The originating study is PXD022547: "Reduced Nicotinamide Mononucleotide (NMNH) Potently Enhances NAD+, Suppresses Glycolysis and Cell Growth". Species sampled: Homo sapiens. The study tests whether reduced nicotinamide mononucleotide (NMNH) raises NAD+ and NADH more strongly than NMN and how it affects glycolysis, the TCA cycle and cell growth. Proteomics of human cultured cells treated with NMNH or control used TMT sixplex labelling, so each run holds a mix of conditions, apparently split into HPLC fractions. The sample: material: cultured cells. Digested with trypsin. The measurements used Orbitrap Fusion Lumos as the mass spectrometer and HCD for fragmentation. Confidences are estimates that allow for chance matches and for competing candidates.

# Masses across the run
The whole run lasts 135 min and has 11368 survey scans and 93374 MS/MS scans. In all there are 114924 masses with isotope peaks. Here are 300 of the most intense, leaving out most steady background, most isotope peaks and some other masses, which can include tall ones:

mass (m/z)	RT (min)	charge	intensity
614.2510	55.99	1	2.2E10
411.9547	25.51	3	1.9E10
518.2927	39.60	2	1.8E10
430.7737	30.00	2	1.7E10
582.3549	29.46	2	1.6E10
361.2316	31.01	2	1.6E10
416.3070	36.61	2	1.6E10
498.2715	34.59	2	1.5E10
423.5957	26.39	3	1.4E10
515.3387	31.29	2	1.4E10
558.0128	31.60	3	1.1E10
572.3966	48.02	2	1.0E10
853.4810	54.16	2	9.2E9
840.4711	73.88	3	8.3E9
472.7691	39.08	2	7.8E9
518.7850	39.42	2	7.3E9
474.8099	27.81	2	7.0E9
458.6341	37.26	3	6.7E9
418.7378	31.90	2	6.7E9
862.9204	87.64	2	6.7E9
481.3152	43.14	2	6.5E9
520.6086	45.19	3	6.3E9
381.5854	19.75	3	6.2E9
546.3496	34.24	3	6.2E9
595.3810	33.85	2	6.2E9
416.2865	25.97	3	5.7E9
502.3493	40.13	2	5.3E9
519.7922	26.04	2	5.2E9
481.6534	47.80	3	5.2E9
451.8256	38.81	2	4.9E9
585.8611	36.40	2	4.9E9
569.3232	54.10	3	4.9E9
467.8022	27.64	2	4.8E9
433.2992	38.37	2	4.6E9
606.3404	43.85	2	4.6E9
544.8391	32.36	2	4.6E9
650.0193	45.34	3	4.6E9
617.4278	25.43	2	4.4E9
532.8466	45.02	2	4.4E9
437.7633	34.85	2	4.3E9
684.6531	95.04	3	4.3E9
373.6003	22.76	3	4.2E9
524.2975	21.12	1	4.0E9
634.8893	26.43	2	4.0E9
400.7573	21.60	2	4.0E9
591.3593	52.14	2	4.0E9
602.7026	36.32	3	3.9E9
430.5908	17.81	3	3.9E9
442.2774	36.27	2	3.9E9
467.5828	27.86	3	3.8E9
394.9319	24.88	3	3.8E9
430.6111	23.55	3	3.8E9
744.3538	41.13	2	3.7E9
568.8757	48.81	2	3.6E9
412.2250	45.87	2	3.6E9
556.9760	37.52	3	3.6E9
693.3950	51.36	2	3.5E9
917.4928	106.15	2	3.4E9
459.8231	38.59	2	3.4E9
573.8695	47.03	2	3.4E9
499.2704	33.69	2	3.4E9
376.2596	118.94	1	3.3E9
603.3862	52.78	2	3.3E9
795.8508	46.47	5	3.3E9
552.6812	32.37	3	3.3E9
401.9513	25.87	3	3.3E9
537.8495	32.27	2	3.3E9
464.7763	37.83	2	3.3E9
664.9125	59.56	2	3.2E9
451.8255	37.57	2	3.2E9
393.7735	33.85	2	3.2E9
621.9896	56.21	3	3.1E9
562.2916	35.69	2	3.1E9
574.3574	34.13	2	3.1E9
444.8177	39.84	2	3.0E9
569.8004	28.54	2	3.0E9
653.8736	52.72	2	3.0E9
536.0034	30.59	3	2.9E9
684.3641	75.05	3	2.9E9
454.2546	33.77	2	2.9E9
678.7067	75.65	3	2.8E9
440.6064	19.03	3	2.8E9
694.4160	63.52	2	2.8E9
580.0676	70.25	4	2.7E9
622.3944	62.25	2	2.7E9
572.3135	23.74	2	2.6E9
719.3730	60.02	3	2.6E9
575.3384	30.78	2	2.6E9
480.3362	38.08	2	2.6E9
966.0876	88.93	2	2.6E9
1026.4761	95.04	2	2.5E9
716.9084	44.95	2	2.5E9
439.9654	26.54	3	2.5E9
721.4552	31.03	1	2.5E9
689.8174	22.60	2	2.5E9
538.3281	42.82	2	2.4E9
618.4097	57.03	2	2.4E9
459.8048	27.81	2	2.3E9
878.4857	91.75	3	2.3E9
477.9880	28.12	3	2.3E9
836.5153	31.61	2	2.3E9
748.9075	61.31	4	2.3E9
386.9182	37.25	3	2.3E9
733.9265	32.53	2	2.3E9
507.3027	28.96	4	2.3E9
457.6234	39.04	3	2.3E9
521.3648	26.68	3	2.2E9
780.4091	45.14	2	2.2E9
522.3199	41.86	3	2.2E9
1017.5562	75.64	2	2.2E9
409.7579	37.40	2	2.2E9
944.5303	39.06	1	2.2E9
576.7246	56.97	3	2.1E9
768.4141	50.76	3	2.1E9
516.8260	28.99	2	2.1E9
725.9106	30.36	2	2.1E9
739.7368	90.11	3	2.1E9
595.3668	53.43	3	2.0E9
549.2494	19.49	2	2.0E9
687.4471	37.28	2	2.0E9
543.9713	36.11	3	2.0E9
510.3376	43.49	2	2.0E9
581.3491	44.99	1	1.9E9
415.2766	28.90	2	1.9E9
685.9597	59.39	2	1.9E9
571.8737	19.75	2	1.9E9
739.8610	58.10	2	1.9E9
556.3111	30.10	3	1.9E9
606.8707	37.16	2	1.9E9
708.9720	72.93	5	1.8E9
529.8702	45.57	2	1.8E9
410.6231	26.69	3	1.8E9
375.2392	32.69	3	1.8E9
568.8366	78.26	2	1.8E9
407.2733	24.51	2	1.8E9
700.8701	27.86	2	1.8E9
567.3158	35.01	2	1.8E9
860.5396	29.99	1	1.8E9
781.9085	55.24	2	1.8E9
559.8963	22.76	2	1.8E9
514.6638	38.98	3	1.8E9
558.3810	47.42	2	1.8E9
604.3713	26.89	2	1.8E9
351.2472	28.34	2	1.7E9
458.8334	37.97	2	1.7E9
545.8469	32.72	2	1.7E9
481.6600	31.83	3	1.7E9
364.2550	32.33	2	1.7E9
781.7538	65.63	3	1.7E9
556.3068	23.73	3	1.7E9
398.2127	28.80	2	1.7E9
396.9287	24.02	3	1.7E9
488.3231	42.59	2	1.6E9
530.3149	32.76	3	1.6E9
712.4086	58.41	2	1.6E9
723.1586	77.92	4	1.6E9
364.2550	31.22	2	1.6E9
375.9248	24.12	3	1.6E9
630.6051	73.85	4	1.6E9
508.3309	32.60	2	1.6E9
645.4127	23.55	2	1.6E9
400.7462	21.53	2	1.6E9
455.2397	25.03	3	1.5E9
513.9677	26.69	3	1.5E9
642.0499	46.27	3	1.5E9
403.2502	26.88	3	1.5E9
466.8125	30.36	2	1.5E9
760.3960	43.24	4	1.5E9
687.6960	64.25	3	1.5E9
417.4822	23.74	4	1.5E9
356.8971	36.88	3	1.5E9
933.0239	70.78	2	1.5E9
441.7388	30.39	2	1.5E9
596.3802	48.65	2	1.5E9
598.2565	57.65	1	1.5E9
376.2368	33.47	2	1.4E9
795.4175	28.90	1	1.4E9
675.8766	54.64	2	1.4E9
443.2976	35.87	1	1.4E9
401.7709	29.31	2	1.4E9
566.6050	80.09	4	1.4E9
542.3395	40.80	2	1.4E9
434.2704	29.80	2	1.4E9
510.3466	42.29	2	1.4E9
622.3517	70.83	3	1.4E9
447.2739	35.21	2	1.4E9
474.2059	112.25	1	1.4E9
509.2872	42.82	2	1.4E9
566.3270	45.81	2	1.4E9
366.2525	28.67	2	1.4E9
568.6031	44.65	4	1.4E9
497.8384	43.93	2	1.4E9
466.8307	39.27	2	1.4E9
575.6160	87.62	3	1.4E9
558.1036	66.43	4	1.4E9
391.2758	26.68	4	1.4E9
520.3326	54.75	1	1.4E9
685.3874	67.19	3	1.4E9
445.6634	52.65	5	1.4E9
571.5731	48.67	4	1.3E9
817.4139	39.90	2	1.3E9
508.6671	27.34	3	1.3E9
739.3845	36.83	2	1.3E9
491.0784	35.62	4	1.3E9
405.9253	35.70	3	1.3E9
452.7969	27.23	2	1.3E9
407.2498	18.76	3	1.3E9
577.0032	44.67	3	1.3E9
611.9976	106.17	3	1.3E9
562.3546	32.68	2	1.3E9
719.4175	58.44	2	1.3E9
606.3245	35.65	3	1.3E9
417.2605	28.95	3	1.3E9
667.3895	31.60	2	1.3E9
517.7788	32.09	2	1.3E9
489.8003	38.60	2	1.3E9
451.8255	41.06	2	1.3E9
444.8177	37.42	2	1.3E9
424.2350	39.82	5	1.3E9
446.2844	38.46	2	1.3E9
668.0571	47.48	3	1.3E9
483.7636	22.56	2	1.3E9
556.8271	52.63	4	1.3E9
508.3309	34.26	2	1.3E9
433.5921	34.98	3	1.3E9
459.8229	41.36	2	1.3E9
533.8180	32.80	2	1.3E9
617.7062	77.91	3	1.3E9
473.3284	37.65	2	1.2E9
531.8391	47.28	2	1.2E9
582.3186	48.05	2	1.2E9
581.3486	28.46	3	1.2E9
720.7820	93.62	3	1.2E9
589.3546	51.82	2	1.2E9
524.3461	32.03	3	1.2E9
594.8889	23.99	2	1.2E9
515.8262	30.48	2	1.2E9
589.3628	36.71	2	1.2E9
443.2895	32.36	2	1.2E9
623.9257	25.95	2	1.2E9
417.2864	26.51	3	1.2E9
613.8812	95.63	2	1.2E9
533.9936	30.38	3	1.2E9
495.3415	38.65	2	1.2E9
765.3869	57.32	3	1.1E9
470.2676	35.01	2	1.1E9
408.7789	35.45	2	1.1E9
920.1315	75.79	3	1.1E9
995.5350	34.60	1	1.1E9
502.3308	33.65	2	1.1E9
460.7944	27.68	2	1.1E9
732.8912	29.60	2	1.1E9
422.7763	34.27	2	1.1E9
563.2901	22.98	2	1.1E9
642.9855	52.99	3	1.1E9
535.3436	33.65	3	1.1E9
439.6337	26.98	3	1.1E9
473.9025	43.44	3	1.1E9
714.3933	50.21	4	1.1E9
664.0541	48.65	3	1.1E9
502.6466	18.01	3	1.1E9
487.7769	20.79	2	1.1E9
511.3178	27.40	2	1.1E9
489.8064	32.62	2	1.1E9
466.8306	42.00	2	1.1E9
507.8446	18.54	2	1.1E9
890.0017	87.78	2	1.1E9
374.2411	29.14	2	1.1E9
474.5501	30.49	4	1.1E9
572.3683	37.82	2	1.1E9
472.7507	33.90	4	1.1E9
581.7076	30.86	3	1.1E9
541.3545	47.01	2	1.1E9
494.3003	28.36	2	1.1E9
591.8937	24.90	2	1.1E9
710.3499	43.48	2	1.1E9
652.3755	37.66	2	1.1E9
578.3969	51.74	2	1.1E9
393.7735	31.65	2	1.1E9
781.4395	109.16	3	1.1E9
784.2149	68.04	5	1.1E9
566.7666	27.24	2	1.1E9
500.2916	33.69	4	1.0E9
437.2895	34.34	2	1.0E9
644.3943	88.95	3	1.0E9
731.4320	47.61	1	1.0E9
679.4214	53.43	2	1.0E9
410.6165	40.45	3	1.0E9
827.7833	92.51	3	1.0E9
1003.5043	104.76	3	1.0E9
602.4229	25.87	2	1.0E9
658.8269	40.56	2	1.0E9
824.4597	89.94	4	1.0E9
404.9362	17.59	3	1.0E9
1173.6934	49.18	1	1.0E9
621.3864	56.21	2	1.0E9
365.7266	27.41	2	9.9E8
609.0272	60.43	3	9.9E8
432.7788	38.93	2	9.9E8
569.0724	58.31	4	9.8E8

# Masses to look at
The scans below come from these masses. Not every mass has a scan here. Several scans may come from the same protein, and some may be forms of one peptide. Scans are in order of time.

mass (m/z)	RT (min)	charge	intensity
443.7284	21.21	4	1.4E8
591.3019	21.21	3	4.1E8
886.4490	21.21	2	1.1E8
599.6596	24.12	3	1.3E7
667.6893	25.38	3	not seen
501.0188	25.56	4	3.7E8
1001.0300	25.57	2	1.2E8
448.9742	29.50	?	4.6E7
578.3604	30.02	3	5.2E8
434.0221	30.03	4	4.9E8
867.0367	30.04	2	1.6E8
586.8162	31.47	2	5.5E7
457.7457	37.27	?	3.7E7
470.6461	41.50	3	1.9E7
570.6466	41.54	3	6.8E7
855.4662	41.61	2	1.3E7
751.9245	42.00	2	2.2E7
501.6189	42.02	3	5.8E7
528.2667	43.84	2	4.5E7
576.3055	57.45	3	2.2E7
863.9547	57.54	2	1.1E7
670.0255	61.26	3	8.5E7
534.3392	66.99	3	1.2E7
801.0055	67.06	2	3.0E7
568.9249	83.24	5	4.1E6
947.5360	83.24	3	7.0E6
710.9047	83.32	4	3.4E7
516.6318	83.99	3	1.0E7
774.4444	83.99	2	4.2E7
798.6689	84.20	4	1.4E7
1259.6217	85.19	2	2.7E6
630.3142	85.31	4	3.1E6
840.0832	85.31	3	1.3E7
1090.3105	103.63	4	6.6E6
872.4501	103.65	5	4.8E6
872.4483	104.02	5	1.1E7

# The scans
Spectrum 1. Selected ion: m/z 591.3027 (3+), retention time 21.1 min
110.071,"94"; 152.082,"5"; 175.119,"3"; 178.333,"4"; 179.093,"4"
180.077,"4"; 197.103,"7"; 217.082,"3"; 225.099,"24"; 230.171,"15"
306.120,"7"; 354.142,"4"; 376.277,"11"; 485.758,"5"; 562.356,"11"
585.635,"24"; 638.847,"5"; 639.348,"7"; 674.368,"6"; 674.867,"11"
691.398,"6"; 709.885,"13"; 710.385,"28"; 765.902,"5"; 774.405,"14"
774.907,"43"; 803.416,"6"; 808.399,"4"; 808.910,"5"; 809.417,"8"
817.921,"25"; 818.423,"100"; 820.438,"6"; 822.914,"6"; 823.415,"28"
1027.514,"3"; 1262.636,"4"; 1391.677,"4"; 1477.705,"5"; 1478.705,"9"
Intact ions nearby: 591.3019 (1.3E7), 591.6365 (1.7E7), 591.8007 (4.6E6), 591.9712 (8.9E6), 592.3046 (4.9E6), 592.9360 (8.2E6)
ID: HSEAATAQREEWK(tmt) (99%)
Matched peaks:
- immonium H, 110.071
- a(2), 197.103
- int. SE, 217.082
- b(2), 225.099
- tag ion, 230.171
- b(3), 354.142
- y(1), 376.277
- y(2), 562.356
- y(8)++, 638.847
- y(8)++ iso1, 639.348
- y(9)++, 674.368
- y(3), 691.398
- y(10)++, 709.885
- y(11)++, 774.405
- y(4)-NH3, 803.416
- y(12)-H2O++, 808.910
- y(12)-NH3++, 809.417
- y(12)++, 817.921
- y(4), 820.438

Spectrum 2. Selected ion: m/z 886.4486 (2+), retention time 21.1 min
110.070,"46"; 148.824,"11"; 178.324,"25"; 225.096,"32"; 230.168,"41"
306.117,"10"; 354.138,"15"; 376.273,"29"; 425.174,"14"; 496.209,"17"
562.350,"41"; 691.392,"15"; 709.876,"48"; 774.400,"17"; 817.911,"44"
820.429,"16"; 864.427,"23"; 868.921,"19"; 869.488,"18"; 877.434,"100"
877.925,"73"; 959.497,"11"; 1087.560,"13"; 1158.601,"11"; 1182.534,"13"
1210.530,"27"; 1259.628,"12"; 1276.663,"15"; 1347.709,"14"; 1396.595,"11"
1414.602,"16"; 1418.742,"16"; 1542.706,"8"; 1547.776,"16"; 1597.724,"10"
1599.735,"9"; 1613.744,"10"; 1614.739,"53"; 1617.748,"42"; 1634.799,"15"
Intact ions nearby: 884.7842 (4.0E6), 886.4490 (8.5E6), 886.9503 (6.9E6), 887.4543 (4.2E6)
Same neutral mass as scan 1, at another charge and at about the same time. The peaks in common include that scan's b(3), y(1), y(2), y(3), y(4), y(10)++, y(11)++ and y(12)++.
ID: HSEAATAQREEWK(tmt) (99%)
Matched peaks:
- immonium H, 110.070
- b(2), 225.096
- tag ion, 230.168
- b(3), 354.138
- y(1), 376.273
- b(4), 425.174
- b(5), 496.209
- y(2), 562.350
- y(3), 691.392
- y(10)++, 709.876
- y(11)++, 774.400
- y(12)++, 817.911
- y(4), 820.429
- prec-H2O++, 877.434
- prec-NH3++, 877.925
- y(5)-NH3, 959.497
- y(6)-NH3, 1087.560
- y(7)-NH3, 1158.601
- a(11), 1182.534
- b(11), 1210.530
- y(8), 1276.663
- y(9), 1347.709
- b(12), 1396.595
- y(10), 1418.742
- y(11), 1547.776

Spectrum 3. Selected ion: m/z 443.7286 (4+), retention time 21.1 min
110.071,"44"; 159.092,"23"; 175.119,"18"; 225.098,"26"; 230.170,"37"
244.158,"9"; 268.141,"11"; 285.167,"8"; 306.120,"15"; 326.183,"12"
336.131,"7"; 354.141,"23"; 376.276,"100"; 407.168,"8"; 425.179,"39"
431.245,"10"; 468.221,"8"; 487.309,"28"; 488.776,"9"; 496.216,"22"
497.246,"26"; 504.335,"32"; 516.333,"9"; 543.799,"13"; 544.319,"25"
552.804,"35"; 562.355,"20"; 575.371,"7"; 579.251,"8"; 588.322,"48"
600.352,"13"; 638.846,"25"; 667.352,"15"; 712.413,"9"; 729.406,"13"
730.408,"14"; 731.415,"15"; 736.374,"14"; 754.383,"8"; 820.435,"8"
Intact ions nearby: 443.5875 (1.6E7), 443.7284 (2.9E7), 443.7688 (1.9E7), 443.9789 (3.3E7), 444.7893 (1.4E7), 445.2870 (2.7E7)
Same neutral mass as scan 1, at another charge and at about the same time. Shared peaks include that scan's b(2), b(3), y(1), y(2), y(4) and y(8)++.
ID: HSEAATAQREEWK(tmt) (99%)
Matched peaks:
- immonium H, 110.071
- immonium W, 159.092
- b(2), 225.098
- tag ion, 230.170
- int. QR, 285.167
- y(5)+++, 326.183
- b(3)-H2O, 336.131
- b(3), 354.141
- y(1), 376.276
- b(4)-H2O, 407.168
- b(4), 425.179
- b(9)-NH3++, 468.221
- y(5)++, 488.776
- b(5), 496.216
- y(6)-H2O++, 543.799
- y(6)++, 552.804
- y(2), 562.355
- b(6)-H2O, 579.251
- y(7)++, 588.322
- y(8)++, 638.846
- y(4), 820.435

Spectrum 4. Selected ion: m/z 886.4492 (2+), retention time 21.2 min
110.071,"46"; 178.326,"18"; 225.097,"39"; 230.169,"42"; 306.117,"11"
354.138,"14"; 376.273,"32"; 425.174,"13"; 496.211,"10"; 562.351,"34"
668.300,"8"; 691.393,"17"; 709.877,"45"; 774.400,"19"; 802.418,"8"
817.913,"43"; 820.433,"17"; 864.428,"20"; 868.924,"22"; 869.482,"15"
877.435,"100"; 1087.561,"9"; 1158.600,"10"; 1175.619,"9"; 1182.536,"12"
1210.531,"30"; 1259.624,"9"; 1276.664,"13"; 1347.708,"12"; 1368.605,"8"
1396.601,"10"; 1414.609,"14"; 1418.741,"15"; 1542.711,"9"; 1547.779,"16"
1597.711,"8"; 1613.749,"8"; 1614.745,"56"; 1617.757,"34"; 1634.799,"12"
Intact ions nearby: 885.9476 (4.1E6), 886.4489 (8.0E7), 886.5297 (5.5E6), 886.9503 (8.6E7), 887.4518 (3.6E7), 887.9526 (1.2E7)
Same precursor as scan 2 and at about the same time. The peaks in common include that scan's y(4), y(8), y(9), y(10), y(10)++, y(11), y(11)++ and y(12)++.
ID: HSEAATAQREEWK(tmt) (99%)
Matched peaks:
- immonium H, 110.071
- b(2), 225.097
- tag ion, 230.169
- b(3), 354.138
- y(1), 376.273
- b(4), 425.174
- b(5), 496.211
- y(2), 562.351
- b(7), 668.300
- y(3), 691.393
- y(10)++, 709.877
- y(11)++, 774.400
- y(4)-H2O, 802.418
- y(12)++, 817.913
- y(4), 820.433
- prec-H2O++, 877.435
- y(6)-NH3, 1087.561
- y(7)-NH3, 1158.600
- y(7), 1175.619
- a(11), 1182.536
- b(11), 1210.531
- y(8), 1276.664
- y(9), 1347.708
- b(12), 1396.601
- y(10), 1418.741
- y(11), 1547.779
- y(12), 1634.799

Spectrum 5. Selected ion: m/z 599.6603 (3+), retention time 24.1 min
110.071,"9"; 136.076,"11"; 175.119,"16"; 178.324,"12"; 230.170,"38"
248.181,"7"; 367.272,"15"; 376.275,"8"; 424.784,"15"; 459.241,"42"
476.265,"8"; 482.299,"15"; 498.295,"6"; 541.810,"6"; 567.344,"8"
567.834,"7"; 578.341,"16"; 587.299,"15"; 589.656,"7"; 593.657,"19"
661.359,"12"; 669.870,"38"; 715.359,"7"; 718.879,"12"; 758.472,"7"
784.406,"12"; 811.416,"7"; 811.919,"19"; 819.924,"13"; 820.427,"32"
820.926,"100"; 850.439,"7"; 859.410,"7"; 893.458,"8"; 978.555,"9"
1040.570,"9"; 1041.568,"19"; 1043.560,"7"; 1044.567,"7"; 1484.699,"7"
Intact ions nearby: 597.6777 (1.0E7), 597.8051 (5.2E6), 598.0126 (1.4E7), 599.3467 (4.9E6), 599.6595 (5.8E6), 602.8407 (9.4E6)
ID: (tmt)-GGDQQSGYGK(tmt)VSR (99%)
Matched peaks:
- immonium Y, 136.076
- y(1), 175.119
- tag ion, 230.170
- b(3), 459.241
- y(7)++, 498.295
- y(8)++, 541.810
- b(4), 587.299
- prec-H2O+++, 593.657
- y(10)-NH3++, 661.359
- y(10)++, 669.870
- b(5), 715.359
- b(10)++, 718.879
- y(5)-NH3, 758.472
- b(7), 859.410
- y(7)-NH3, 978.555

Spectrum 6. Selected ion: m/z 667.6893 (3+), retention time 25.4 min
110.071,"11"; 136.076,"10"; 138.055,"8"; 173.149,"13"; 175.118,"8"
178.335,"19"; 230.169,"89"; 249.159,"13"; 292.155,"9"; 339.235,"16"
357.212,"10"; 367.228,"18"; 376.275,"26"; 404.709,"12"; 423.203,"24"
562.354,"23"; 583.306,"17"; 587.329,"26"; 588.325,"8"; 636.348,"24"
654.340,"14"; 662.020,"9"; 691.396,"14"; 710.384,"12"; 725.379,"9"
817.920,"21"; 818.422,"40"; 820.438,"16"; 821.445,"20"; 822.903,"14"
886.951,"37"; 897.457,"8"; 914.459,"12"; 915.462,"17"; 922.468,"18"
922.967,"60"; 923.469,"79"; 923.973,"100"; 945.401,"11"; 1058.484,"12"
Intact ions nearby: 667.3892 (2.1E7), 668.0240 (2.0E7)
Compared with scan 1, this peptide measures about 229.16 Da heavier. The peaks in common include scan 1's y(1), y(2), y(3), y(4) and y(12)++. Shifted by that mass: scan 1's b(3) to 583.306.
ID: (tmt)-HSEAATAQREEWK(tmt) (99%)
Matched peaks:
- immonium H, 110.071
- tag ion, 230.169
- b(3)++, 292.155
- a(1), 339.235
- b(1), 367.228
- y(1), 376.275
- b(6)-H2O++, 404.709
- y(2), 562.354
- b(3), 583.306
- y(7)++, 588.325
- b(4), 654.340
- prec-NH3+++, 662.020
- y(3), 691.396
- b(5), 725.379
- y(12)++, 817.920
- y(12)++ iso1, 818.422
- y(4), 820.438
- b(7), 897.457

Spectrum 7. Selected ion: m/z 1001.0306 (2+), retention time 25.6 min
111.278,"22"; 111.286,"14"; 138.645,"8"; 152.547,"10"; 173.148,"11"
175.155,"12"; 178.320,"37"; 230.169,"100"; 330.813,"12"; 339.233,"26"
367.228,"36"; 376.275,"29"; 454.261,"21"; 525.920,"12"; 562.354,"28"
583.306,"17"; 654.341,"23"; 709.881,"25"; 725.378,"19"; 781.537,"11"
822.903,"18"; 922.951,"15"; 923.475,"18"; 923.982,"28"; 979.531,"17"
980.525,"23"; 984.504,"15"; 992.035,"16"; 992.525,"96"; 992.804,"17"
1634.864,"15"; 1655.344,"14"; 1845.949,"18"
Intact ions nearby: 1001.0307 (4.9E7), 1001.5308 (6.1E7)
Same neutral mass as scan 6, in a different charge state and at about the same time. Recurring here: that scan's b(1), b(3), b(4), b(5), y(1) and y(2).
ID: (tmt)-HSEAATAQREEWK(tmt) (99%)
Matched peaks:
- tag ion, 230.169
- a(1), 339.233
- b(1), 367.228
- y(1), 376.275
- b(2), 454.261
- y(2), 562.354
- b(3), 583.306
- b(4), 654.341
- y(10)++, 709.881
- b(5), 725.378
- prec-H2O++, 992.035
- prec-NH3++, 992.525

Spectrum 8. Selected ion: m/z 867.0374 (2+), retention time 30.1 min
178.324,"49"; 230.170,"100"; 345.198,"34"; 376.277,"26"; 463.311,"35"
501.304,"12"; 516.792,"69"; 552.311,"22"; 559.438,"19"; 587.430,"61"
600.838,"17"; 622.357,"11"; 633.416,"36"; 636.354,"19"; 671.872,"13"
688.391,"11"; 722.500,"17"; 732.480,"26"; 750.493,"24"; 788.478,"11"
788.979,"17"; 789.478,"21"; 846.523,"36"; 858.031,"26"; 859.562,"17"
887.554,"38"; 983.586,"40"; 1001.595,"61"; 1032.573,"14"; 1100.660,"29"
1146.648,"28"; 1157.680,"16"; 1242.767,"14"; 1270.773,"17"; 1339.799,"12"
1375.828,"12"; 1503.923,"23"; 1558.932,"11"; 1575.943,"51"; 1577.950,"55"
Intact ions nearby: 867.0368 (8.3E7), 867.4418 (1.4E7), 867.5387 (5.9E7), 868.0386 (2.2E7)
ID: (tmt)-K(tmt)YHNVGLSK(tmt) (99%)
Matched peaks:
- tag ion, 230.170
- y(1), 376.277
- y(2), 463.311
- b(4)++, 501.304
- a(1), 559.438
- b(1), 587.430
- y(4), 633.416
- a(2), 722.500
- y(5), 732.480
- b(2), 750.493
- y(6), 846.523
- prec-H2O++, 858.031
- a(3), 859.562
- b(3), 887.554
- y(7), 983.586
- b(4), 1001.595
- b(5), 1100.660
- y(8), 1146.648
- b(6), 1157.680
- a(7), 1242.767
- b(7), 1270.773
- b(8)-H2O, 1339.799

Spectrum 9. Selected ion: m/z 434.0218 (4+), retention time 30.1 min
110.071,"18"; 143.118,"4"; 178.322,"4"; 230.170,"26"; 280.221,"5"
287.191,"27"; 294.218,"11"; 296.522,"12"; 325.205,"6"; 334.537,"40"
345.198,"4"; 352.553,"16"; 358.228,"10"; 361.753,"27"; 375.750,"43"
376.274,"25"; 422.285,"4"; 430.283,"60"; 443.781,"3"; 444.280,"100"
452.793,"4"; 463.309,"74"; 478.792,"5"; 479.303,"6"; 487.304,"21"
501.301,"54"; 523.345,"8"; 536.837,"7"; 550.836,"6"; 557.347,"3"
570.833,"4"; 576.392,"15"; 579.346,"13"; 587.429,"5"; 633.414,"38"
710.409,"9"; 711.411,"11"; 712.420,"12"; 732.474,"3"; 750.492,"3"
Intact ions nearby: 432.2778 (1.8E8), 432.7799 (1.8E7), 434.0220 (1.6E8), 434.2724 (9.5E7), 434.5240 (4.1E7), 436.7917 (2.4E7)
The same neutral mass as scan 8, in a different charge state and at about the same time. Shared peaks include scan 8's b(1), b(2), b(4)++, y(1), y(2) and y(4).
ID: (tmt)-K(tmt)YHNVGLSK(tmt) (99%)
Matched peaks:
- immonium H, 110.071
- tag ion, 230.170
- b(1)++, 294.218
- b(3)+++, 296.522
- b(4)+++, 334.537
- y(5)-NH3++, 358.228
- b(2)++, 375.750
- y(1), 376.274
- b(3)++, 444.280
- y(2), 463.309
- b(4)++, 501.301
- b(5)++, 550.836
- b(6)-NH3++, 570.833
- y(3), 576.392
- b(6)++, 579.346
- b(1), 587.429
- y(4), 633.414
- b(2), 750.492

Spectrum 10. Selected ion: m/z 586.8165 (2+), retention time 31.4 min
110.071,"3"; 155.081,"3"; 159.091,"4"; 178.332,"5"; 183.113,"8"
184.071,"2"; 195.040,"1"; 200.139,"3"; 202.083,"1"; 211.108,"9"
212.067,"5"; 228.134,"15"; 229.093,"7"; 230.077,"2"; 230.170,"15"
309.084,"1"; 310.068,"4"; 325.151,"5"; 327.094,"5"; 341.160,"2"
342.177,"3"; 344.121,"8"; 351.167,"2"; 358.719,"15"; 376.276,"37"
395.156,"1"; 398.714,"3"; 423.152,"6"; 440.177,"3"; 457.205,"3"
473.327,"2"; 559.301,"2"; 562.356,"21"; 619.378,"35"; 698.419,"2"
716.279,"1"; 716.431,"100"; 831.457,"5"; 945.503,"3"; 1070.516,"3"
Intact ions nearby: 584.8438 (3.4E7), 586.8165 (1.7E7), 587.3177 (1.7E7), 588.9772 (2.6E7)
ID: LNNDPGWK(tmt) (99%)
Matched peaks:
- int. PG, 155.081
- immonium W, 159.091
- a(2), 200.139
- int. ND-CO, 202.083
- b(2)-NH3, 211.108
- b(2), 228.134
- int. NN, 229.093
- int. ND, 230.077
- tag ion, 230.170
- b(3)-NH3, 325.151
- int. PGW, 341.160
- b(3), 342.177
- int. NND, 344.121
- y(4)++, 358.719
- y(1), 376.276
- b(4)-NH3, 440.177
- b(4), 457.205
- y(2), 562.356
- y(3), 619.378
- y(4)-H2O, 698.419
- y(4), 716.431
- y(5), 831.457
- y(6), 945.503

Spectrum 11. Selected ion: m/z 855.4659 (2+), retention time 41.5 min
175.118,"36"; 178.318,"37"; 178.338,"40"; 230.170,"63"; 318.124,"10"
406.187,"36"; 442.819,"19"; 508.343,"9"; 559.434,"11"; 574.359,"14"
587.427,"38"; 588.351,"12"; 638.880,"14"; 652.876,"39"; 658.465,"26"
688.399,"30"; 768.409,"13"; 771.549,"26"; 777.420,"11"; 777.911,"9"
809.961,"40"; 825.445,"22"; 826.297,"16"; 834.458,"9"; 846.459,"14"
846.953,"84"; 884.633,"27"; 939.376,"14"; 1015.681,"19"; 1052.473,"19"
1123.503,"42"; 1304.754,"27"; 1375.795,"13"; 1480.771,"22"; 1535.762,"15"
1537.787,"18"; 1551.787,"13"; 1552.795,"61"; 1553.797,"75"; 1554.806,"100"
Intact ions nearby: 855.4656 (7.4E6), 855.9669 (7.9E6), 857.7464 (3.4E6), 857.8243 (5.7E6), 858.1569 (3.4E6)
ID: (tmt)-K(tmt)ALLMC(cam)EAC(cam)R (99%)
Matched peaks:
- y(1), 175.118
- tag ion, 230.170
- y(2)-NH3, 318.124
- y(3), 406.187
- b(5)++, 508.343
- a(1), 559.434
- b(1), 587.427
- b(6)++, 588.351
- b(7)++, 652.876
- b(2), 658.465
- b(8)++, 688.399
- b(9)++, 768.409
- b(3), 771.549
- y(6), 826.297
- prec-H2O++, 846.459
- prec-NH3++, 846.953
- b(4), 884.633
- y(7), 939.376
- b(5), 1015.681
- y(8), 1052.473
- y(9), 1123.503
- b(7), 1304.754
- b(8), 1375.795

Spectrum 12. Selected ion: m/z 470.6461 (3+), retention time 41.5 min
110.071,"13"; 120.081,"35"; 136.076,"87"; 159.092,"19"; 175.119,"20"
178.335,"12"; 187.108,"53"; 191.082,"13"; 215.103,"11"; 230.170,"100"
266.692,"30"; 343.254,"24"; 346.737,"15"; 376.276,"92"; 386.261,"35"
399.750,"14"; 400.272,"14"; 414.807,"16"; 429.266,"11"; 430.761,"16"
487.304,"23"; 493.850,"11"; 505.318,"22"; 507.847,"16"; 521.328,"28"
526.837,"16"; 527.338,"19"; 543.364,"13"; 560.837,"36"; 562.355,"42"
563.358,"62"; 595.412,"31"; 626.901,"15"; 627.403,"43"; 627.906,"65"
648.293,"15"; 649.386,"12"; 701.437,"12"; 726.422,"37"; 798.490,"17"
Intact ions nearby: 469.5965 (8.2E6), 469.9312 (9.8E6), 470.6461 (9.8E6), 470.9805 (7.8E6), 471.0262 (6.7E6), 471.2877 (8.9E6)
ID: (tmt)-ILRPPVEK(tmt) (99%)
Matched peaks:
- tag ion, 230.170
- b(1), 343.254
- b(4)-NH3++, 346.737
- y(1), 376.276
- y(5)++, 399.750
- y(2)-H2O, 487.304
- y(2), 505.318
- b(3)-NH3, 595.412
- y(4), 701.437
- y(5), 798.490

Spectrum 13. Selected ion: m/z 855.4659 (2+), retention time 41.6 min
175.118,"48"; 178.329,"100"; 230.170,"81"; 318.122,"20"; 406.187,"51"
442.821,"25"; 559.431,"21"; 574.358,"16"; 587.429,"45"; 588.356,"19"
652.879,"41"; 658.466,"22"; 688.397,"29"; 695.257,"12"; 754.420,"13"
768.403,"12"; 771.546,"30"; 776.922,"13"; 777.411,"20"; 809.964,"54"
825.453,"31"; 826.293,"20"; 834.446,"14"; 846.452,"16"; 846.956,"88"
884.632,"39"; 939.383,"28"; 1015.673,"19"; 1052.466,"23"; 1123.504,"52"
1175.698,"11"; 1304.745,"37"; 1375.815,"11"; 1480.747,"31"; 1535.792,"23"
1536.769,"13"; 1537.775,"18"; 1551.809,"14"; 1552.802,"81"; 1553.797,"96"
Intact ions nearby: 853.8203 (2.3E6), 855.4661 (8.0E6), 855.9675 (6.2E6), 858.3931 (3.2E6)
The same precursor as scan 11 and at about the same time. Recurring here: scan 11's b(8)++, b(9)++, y(1), y(3), y(6), y(7), y(8) and y(9).
ID: (tmt)-K(tmt)ALLMC(cam)EAC(cam)R (99%)
Matched peaks:
- y(1), 175.118
- tag ion, 230.170
- y(2)-NH3, 318.122
- y(3), 406.187
- a(1), 559.431
- b(1), 587.429
- b(6)++, 588.356
- b(7)++, 652.879
- b(2), 658.466
- b(8)++, 688.397
- y(5), 695.257
- b(9)++, 768.403
- b(3), 771.546
- y(6), 826.293
- prec-H2O++, 846.452
- prec-NH3++, 846.956
- b(4), 884.632
- y(7), 939.383
- b(5), 1015.673
- y(8), 1052.466
- y(9), 1123.504
- b(6), 1175.698
- b(7), 1304.745

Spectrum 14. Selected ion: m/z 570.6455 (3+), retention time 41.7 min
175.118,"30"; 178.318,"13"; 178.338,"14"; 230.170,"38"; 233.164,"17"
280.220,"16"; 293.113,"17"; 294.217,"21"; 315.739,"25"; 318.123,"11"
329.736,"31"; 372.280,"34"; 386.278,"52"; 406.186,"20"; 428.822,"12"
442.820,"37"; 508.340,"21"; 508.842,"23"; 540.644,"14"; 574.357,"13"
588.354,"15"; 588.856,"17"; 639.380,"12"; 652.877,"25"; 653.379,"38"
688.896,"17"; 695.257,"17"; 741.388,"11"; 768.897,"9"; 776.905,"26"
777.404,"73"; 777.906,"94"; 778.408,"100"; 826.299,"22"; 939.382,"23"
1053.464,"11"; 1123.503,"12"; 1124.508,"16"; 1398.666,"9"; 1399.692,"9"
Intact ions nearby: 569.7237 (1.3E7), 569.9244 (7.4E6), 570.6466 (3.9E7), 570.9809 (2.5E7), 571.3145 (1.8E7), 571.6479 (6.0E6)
Same neutral mass as scan 11, at another charge and at about the same time. Shared peaks include that scan's b(5)++, b(6)++, b(7)++, y(1), y(3), y(6), y(7) and y(9).
ID: (tmt)-K(tmt)ALLMC(cam)EAC(cam)R (99%)
Matched peaks:
- y(1), 175.118
- tag ion, 230.170
- b(1)++, 294.217
- y(2)-NH3, 318.123
- b(2)++, 329.736
- b(3)++, 386.278
- y(3), 406.186
- b(4)++, 442.820
- b(5)++, 508.340
- b(5)++ iso1, 508.842
- b(6)++, 588.354
- b(6)++ iso1, 588.856
- b(7)++, 652.877
- b(7)++ iso1, 653.379
- y(5), 695.257
- y(6), 826.299
- y(7), 939.382
- y(9), 1123.503
- y(9) iso1, 1124.508

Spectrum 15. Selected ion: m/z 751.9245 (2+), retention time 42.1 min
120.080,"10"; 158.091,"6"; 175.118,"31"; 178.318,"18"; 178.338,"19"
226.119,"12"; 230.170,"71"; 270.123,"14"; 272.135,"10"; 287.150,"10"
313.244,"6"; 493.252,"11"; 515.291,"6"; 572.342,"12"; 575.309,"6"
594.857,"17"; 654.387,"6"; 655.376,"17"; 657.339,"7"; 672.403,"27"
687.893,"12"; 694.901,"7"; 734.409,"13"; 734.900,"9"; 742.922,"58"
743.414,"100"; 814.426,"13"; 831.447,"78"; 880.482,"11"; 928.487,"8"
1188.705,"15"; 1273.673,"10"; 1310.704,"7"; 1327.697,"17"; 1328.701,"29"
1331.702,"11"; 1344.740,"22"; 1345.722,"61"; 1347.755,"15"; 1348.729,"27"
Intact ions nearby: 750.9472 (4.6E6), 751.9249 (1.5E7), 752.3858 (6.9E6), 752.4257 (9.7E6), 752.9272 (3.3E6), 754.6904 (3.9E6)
ID: QWK(tmt)PQLGFNR (99%)
Matched peaks:
- immonium F, 120.080
- y(1)-NH3, 158.091
- y(1), 175.118
- int. PQ, 226.119
- tag ion, 230.170
- y(2)-NH3, 272.135
- a(2), 287.150
- y(4), 493.252
- y(8)++, 594.857
- b(3)-H2O, 654.387
- b(3)-NH3, 655.376
- int. PQLGFN, 657.339
- b(3), 672.403
- y(9)++, 687.893
- prec-H2O++, 742.922
- prec-NH3++, 743.414
- y(7)-NH3, 814.426
- y(7), 831.447
- b(5)-NH3, 880.482
- y(8), 1188.705

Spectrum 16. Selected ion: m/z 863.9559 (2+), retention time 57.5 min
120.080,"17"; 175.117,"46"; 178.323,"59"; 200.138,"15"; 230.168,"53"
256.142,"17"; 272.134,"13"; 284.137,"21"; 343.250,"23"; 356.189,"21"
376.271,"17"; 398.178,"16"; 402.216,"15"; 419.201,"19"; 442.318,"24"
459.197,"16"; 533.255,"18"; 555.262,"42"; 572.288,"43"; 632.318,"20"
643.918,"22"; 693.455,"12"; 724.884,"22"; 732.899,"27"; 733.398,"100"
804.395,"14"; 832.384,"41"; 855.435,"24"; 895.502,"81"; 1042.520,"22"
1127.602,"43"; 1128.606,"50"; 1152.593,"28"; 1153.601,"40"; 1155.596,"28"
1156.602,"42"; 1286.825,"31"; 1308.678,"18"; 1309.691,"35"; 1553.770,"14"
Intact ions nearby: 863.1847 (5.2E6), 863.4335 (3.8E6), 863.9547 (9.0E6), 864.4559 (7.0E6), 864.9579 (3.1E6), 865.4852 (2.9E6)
ID: FDRGVGAEPLLPWNR (99%)
Matched peaks:
- immonium F, 120.080
- y(1), 175.117
- y(2)-NH3, 272.134
- int. PWN, 398.178
- b(3), 419.201
- b(4)-NH3, 459.197
- y(4)-NH3, 555.262
- y(4), 572.288
- y(13)++, 732.899
- a(8), 804.395
- b(8), 832.384
- prec-NH3++, 855.435
- y(7), 895.502
- b(10), 1042.520
- a(11), 1127.602
- a(11) iso1, 1128.606
- y(10), 1152.593
- y(10) iso1, 1153.601
- b(11), 1155.596
- y(12), 1308.678

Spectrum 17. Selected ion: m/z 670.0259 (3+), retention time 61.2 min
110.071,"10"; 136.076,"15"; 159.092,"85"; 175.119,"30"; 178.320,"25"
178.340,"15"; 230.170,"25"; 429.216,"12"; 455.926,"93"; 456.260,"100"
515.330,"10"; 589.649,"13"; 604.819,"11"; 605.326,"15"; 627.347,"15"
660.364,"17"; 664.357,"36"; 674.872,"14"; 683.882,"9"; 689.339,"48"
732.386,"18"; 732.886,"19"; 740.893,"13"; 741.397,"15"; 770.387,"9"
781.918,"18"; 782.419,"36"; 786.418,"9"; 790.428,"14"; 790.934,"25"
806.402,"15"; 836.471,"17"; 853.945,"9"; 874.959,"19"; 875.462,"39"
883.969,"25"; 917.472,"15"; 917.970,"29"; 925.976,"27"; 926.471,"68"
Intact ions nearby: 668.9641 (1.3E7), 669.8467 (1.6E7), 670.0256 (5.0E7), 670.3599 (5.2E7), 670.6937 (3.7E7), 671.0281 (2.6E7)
ID: (ac)-SLWVDK(tmt)YRPC(cam)SLGR (90%)
Matched peaks:
- immonium Y, 136.076
- immonium W, 159.092
- y(1), 175.119
- tag ion, 230.170
- b(3), 429.216
- b(8)++, 660.364
- prec-NH3+++, 664.357
- y(9)-NH3++, 674.872
- y(6), 689.339
- y(10)-NH3++, 732.386
- y(10)-NH3++ iso1, 732.886
- y(10)++, 740.893
- y(10)++ iso1, 741.397
- y(11)-NH3++, 781.918
- y(11)++, 790.428
- y(11)++ iso1, 790.934
- y(12)-NH3++, 874.959
- y(12)-NH3++ iso1, 875.462
- b(13)++, 917.472
- b(13)++ iso1, 917.970

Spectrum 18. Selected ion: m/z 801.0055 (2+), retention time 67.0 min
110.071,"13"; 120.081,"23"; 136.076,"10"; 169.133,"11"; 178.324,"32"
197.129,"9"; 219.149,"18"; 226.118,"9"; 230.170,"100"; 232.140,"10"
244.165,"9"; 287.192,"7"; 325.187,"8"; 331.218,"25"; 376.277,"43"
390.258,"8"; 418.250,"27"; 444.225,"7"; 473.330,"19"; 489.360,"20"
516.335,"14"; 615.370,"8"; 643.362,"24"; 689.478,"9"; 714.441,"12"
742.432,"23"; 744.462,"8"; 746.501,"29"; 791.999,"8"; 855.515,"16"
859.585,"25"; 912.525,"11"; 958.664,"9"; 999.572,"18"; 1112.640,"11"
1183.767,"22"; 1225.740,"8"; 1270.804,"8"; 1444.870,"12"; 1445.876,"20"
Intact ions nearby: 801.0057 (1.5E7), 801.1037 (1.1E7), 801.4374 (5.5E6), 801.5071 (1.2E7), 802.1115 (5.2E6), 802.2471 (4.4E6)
ID: (tmt)-TSPQVLGSILK(tmt) (99%)
Matched peaks:
- int. PQ, 226.118
- tag ion, 230.170
- int. PQV, 325.187
- b(1), 331.218
- y(1), 376.277
- a(2), 390.258
- b(2), 418.250
- y(2), 489.360
- a(4), 615.370
- b(4), 643.362
- y(4), 689.478
- a(5), 714.441
- b(5), 742.432
- y(5), 746.501
- prec-H2O++, 791.999
- b(6), 855.515
- y(6), 859.585
- b(8), 999.572
- y(9), 1183.767
- b(10), 1225.740
- y(10), 1270.804

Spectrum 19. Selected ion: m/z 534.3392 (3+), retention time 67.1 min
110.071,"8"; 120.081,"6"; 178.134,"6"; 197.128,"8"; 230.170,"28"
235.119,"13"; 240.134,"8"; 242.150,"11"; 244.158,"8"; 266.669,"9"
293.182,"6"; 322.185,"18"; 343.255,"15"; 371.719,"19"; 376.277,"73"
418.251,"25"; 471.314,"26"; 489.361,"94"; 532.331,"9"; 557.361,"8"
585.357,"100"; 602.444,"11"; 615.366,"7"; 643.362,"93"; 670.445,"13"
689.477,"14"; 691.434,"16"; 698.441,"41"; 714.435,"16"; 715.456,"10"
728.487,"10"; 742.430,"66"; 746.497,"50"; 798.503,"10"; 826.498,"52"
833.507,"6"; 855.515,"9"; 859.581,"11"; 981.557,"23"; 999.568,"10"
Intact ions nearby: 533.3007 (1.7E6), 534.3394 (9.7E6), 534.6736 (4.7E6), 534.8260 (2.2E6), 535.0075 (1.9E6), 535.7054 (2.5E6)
The same neutral mass as scan 18, at another charge and at about the same time. Shared peaks include that scan's b(5), b(6), b(8), y(1), y(2), y(4), y(5) and y(6).
ID: (tmt)-TSPQVLGSILK(tmt) (99%)
Matched peaks:
- tag ion, 230.170
- y(1), 376.277
- b(2), 418.251
- y(7)-NH3++, 471.314
- y(2), 489.361
- y(3), 602.444
- a(4), 615.366
- b(4), 643.362
- y(4), 689.477
- a(5), 714.435
- y(5)-H2O, 728.487
- b(5), 742.430
- y(5), 746.497
- b(6), 855.515
- y(6), 859.581
- b(8)-H2O, 981.557
- b(8), 999.568

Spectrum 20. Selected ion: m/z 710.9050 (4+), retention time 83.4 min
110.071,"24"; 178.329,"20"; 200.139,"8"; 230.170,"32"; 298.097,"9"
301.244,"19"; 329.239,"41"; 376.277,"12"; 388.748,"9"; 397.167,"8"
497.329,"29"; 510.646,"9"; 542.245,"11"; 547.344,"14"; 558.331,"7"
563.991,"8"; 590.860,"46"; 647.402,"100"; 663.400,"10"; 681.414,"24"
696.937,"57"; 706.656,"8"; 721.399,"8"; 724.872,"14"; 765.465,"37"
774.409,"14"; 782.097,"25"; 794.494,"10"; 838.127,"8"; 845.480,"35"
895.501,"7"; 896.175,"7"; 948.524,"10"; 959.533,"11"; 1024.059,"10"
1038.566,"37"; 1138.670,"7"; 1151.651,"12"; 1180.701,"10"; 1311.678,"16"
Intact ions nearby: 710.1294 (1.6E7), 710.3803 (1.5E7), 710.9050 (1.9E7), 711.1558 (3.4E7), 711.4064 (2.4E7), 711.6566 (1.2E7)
ID: (tmt)-VPAPSIEDIC(cam)HVLSTVC(cam)K(tmt)K(tmt) (99%)
Matched peaks:
- immonium H, 110.071
- tag ion, 230.170
- int. C(cam)H, 298.097
- a(1), 301.244
- b(1), 329.239
- y(1), 376.277
- int. C(cam)HV, 397.167
- b(3), 497.329
- y(9)+++, 510.646
- int. PSIED, 542.245
- y(5)++, 547.344
- y(10)+++, 563.991
- y(6)++, 590.860
- y(7)++, 647.402
- b(5)-H2O, 663.400
- b(5), 681.414
- y(8)++, 696.937
- b(11)++, 724.872
- y(9)++, 765.465
- b(12)++, 774.409
- y(16)+++, 782.097
- b(6), 794.494
- y(18)+++, 838.127
- y(10)++, 845.480
- y(12)++, 959.533
- y(13)++, 1024.059
- b(8), 1038.566
- b(9), 1151.651
- b(10), 1311.678

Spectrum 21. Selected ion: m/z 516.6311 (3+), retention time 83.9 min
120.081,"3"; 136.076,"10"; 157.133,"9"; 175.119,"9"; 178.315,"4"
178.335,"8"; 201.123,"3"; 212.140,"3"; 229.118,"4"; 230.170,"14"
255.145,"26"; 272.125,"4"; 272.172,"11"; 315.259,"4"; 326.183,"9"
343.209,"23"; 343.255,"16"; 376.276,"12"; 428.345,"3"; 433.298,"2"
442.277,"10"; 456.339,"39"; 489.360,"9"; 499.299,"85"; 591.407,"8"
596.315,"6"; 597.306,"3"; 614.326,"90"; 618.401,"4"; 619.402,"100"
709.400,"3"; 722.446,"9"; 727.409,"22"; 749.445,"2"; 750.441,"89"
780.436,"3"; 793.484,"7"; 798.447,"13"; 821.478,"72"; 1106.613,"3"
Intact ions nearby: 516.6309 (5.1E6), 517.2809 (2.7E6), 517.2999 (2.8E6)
ID: (tmt)-LLYMAIDGVAPR (99%)
Matched peaks:
- immonium Y, 136.076
- y(1), 175.119
- int. ID-CO, 201.123
- int. ID, 229.118
- tag ion, 230.170
- y(2)-NH3, 255.145
- int. DGV, 272.125
- y(2), 272.172
- a(1), 315.259
- y(3)-NH3, 326.183
- y(3), 343.209
- b(1), 343.255
- a(2), 428.345
- y(4), 442.277
- b(2), 456.339
- y(5), 499.299
- a(3), 591.407
- y(6)-H2O, 596.315
- y(6), 614.326
- b(3), 619.402
- y(7)-H2O, 709.400
- a(4), 722.446
- y(7), 727.409
- b(4), 750.441
- y(8)-H2O, 780.436
- a(5), 793.484
- y(8), 798.447
- b(5), 821.478
- b(8), 1106.613

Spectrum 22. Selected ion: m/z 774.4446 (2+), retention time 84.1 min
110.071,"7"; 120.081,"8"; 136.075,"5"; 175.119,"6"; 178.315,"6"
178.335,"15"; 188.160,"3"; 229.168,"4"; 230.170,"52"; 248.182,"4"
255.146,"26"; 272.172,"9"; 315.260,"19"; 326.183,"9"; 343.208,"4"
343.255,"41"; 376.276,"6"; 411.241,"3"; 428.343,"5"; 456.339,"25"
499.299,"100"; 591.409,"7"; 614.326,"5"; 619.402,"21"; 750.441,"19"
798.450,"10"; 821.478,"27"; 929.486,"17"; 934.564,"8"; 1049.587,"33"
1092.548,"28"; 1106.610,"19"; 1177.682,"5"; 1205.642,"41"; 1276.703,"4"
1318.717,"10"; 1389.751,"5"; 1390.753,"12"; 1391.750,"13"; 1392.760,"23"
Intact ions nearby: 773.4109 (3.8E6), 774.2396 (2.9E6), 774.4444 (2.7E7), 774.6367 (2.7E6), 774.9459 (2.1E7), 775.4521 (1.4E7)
Same neutral mass as scan 21, in a different charge state and at about the same time. Recurring here: scan 21's b(5), b(8), y(1), y(2), y(3), y(5), y(6) and y(8).
ID: (tmt)-LLYMAIDGVAPR (99%)
Matched peaks:
- immonium Y, 136.075
- y(1), 175.119
- tag ion, 230.170
- y(2)-NH3, 255.146
- y(2), 272.172
- a(1), 315.260
- y(3)-NH3, 326.183
- y(3), 343.208
- b(1), 343.255
- a(2), 428.343
- b(2), 456.339
- y(5), 499.299
- a(3), 591.409
- y(6), 614.326
- b(3), 619.402
- b(4), 750.441
- y(8), 798.450
- b(5), 821.478
- y(9), 929.486
- b(6), 934.564
- b(7), 1049.587
- y(10), 1092.548
- b(8), 1106.610
- y(11), 1205.642

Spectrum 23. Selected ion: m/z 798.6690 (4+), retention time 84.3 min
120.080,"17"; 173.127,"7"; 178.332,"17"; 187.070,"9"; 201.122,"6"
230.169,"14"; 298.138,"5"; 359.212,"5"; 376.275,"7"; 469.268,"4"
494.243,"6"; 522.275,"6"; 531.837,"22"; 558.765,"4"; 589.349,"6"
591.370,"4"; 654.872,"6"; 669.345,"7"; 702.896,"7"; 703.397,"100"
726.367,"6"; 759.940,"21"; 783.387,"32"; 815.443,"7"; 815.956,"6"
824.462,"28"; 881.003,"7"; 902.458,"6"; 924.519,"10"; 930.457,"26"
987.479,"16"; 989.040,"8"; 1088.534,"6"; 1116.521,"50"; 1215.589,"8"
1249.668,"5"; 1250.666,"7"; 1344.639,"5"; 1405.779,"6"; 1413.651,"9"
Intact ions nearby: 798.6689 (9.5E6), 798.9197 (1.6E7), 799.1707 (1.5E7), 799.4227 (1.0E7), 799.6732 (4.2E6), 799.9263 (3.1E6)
ID: (tmt)-EYFGGFGEVESIELPMDNK(tmt)TNK(tmt) (99%)
Matched peaks:
- immonium F, 120.080
- int. SI-CO, 173.127
- int. GE, 187.070
- int. SI, 201.122
- tag ion, 230.169
- b(1), 359.212
- y(1), 376.275
- y(8)+++, 469.268
- b(2), 522.275
- y(5)++, 531.837
- y(6)++, 589.349
- y(3), 591.370
- y(7)++, 654.872
- b(3), 669.345
- y(8)++, 703.397
- b(4), 726.367
- y(9)++, 759.940
- b(5), 783.387
- y(10)-NH3++, 815.956
- y(10)++, 824.462
- y(11)++, 881.003
- a(6), 902.458
- y(12)++, 924.519
- b(6), 930.457
- b(7), 987.479
- y(13)++, 989.040
- b(8), 1116.521
- b(9), 1215.589
- b(10), 1344.639
- y(8), 1405.779
- b(11)-H2O, 1413.651

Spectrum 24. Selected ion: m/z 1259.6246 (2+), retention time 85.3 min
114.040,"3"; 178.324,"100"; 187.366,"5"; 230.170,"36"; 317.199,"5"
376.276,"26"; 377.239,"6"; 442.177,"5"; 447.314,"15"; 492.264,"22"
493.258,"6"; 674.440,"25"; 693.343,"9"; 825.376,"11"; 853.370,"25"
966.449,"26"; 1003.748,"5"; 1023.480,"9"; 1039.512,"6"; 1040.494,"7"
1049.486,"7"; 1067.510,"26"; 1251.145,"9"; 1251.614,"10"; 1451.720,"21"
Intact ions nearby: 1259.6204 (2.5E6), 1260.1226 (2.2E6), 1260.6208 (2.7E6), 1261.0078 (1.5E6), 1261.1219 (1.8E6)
ID: (tmt)-FDSNC(cam)ITPGTEFMDNLAK(tmt) (99%)
Matched peaks:
- tag ion, 230.170
- y(1), 376.276
- b(1), 377.239
- y(2), 447.314
- b(2), 492.264
- y(4), 674.440
- b(4), 693.343
- a(5), 825.376
- b(5), 853.370
- b(6), 966.449
- a(7), 1039.512
- b(7)-H2O, 1049.486
- b(7), 1067.510
- y(11), 1451.720

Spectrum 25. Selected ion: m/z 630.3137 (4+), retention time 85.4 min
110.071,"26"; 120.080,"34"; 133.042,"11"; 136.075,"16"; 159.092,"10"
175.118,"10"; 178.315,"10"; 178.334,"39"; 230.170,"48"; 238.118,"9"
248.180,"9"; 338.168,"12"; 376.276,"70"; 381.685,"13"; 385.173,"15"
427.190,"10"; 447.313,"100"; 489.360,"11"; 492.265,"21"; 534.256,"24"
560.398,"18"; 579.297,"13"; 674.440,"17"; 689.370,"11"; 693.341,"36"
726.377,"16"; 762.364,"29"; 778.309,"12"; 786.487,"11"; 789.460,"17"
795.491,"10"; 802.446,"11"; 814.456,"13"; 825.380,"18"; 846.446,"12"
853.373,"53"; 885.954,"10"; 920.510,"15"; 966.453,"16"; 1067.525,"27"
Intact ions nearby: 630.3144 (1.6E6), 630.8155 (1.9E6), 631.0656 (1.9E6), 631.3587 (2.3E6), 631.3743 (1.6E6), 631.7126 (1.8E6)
Same neutral mass as scan 24, in a different charge state and at about the same time. The peaks in common include that scan's b(2), b(4), b(5), b(6), y(1), y(2) and y(4).
ID: (tmt)-FDSNC(cam)ITPGTEFMDNLAK(tmt) (99%)
Matched peaks:
- immonium F, 120.080
- immonium C(cam), 133.042
- tag ion, 230.170
- y(1), 376.276
- int. PGTE, 385.173
- y(2), 447.313
- b(2), 492.265
- y(3), 560.398
- b(3), 579.297
- y(4), 674.440
- b(4), 693.341
- y(11)++, 726.377
- y(5), 789.460
- a(5), 825.380
- b(5), 853.373
- y(6), 920.510
- b(6), 966.453

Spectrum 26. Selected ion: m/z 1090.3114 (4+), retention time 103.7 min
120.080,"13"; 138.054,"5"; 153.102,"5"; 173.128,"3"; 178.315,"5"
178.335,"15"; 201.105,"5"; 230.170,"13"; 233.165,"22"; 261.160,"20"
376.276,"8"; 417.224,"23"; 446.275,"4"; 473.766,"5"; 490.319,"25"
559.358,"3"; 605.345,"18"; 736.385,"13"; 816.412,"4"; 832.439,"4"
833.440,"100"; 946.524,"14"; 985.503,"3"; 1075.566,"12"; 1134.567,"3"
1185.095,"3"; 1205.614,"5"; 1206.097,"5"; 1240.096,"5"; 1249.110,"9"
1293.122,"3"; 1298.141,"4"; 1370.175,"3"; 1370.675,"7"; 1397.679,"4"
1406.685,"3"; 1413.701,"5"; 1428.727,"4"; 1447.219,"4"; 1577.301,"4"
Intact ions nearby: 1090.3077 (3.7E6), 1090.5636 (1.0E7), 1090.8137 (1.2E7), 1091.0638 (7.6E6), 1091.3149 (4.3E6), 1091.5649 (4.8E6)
ID: IFVGGLSPDTPEEK(tmt)IREYFGGFGEVESIELPMDNK(tmt) (90%)
Matched peaks:
- immonium F, 120.080
- tag ion, 230.170
- a(2), 233.165
- b(2), 261.160
- y(1), 376.276
- y(5)++, 417.224
- y(6)++, 473.766
- y(2), 490.319
- y(3), 605.345
- y(4), 736.385
- y(5)-NH3, 816.412
- y(5), 833.440
- y(6), 946.524
- b(25)+++, 985.503
- y(7), 1075.566

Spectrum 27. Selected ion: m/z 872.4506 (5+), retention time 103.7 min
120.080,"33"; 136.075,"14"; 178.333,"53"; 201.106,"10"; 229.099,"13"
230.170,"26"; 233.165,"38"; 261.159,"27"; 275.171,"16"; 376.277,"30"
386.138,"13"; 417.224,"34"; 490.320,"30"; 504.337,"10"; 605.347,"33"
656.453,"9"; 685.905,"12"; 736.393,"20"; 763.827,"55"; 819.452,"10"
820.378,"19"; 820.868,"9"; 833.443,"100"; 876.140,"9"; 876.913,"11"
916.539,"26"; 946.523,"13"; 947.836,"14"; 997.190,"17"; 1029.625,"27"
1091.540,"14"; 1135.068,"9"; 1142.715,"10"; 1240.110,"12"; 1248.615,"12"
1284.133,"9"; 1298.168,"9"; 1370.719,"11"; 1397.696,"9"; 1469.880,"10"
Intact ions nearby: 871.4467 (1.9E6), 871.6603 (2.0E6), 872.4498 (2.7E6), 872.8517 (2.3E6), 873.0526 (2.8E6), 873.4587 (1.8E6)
The same neutral mass as scan 26, at another charge and at about the same time. The peaks in common include scan 26's b(2), y(1), y(2), y(3), y(4), y(5), y(5)++ and y(6).
ID: IFVGGLSPDTPEEK(tmt)IREYFGGFGEVESIELPMDNK(tmt) (60%); none of these (40%)
Matched peaks:
- immonium F, 120.080
- immonium Y, 136.075
- int. PM-CO, 201.106
- int. PM, 229.099
- tag ion, 230.170
- a(2), 233.165
- b(2), 261.159
- y(1), 376.277
- y(5)++, 417.224
- y(2), 490.320
- y(3), 605.347
- y(4), 736.393
- y(5), 833.443
- y(6), 946.523

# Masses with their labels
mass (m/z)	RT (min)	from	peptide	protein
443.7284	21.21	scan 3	HSEAATAQREEWK(tmt)	HNRNPD
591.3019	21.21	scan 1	HSEAATAQREEWK(tmt)	HNRNPD
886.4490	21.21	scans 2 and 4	HSEAATAQREEWK(tmt)	HNRNPD
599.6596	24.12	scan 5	(tmt)-GGDQQSGYGK(tmt)VSR	a variant or close relative of HNRNPD
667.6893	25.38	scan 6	(tmt)-HSEAATAQREEWK(tmt)	HNRNPD
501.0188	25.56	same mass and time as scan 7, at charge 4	(tmt)-HSEAATAQREEWK(tmt)	HNRNPD
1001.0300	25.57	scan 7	(tmt)-HSEAATAQREEWK(tmt)	HNRNPD
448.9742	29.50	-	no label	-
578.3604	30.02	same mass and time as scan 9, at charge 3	(tmt)-K(tmt)YHNVGLSK(tmt)	HNRNPD
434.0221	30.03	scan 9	(tmt)-K(tmt)YHNVGLSK(tmt)	HNRNPD
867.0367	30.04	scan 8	(tmt)-K(tmt)YHNVGLSK(tmt)	HNRNPD
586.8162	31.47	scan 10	LNNDPGWK(tmt)	XRN2
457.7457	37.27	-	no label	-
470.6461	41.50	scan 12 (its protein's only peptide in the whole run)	(tmt)-ILRPPVEK(tmt)	TUT7 (rests on one peptide)
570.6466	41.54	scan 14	(tmt)-K(tmt)ALLMC(cam)EAC(cam)R	RFC3
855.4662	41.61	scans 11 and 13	(tmt)-K(tmt)ALLMC(cam)EAC(cam)R	RFC3
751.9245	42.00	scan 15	QWK(tmt)PQLGFNR	XRN2
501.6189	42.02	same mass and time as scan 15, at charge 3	QWK(tmt)PQLGFNR	XRN2
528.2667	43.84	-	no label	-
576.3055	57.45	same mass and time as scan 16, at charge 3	FDRGVGAEPLLPWNR	XRN2
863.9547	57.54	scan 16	FDRGVGAEPLLPWNR	XRN2
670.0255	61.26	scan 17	(ac)-SLWVDK(tmt)YRPC(cam)SLGR	RFC3
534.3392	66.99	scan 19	(tmt)-TSPQVLGSILK(tmt)	NUFIP2
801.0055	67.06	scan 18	(tmt)-TSPQVLGSILK(tmt)	NUFIP2
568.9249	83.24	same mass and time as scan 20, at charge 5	(tmt)-VPAPSIEDIC(cam)HVLSTVC(cam)K(tmt)K(tmt)	RFC3
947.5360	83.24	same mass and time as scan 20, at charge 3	(tmt)-VPAPSIEDIC(cam)HVLSTVC(cam)K(tmt)K(tmt)	RFC3
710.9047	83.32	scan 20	(tmt)-VPAPSIEDIC(cam)HVLSTVC(cam)K(tmt)K(tmt)	RFC3
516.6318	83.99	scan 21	(tmt)-LLYMAIDGVAPR	XRN2
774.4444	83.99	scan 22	(tmt)-LLYMAIDGVAPR	XRN2
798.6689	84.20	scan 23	(tmt)-EYFGGFGEVESIELPMDNK(tmt)TNK(tmt)	HNRNPD
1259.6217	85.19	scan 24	(tmt)-FDSNC(cam)ITPGTEFMDNLAK(tmt)	XRN2
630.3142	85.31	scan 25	(tmt)-FDSNC(cam)ITPGTEFMDNLAK(tmt)	XRN2
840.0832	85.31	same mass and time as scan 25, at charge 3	(tmt)-FDSNC(cam)ITPGTEFMDNLAK(tmt)	XRN2
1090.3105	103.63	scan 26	IFVGGLSPDTPEEK(tmt)IREYFGGFGEVESIELPMDNK(tmt)	HNRNPD
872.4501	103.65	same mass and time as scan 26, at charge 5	IFVGGLSPDTPEEK(tmt)IREYFGGFGEVESIELPMDNK(tmt)	HNRNPD
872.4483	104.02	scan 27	IFVGGLSPDTPEEK(tmt)IREYFGGFGEVESIELPMDNK(tmt) (uncertain)	HNRNPD, if the peptide is right

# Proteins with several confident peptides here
- Scans 1, 2, 3, 4, 5, 6, 7, 8, 9, 23 and 26: 5 peptides of Heterogeneous nuclear ribonucleoprotein D0 (HNRNPD, Q14103) or of its close relatives. Scan 27 may belong here too.
- Scans 10, 15, 16, 21, 22, 24 and 25: 5 peptides of 5'-3' exoribonuclease 2 (XRN2, Q9H0D6). These scans cover residues 97-108, 155-172, 182-189, 794-803 and 881-895 of its 950 residues.
- Scans 11, 13, 14, 17 and 20: 3 peptides of Replication factor C subunit 3 (RFC3, P40938). These scans cover residues 2-15, 184-202 and 225-234 of its 356 residues.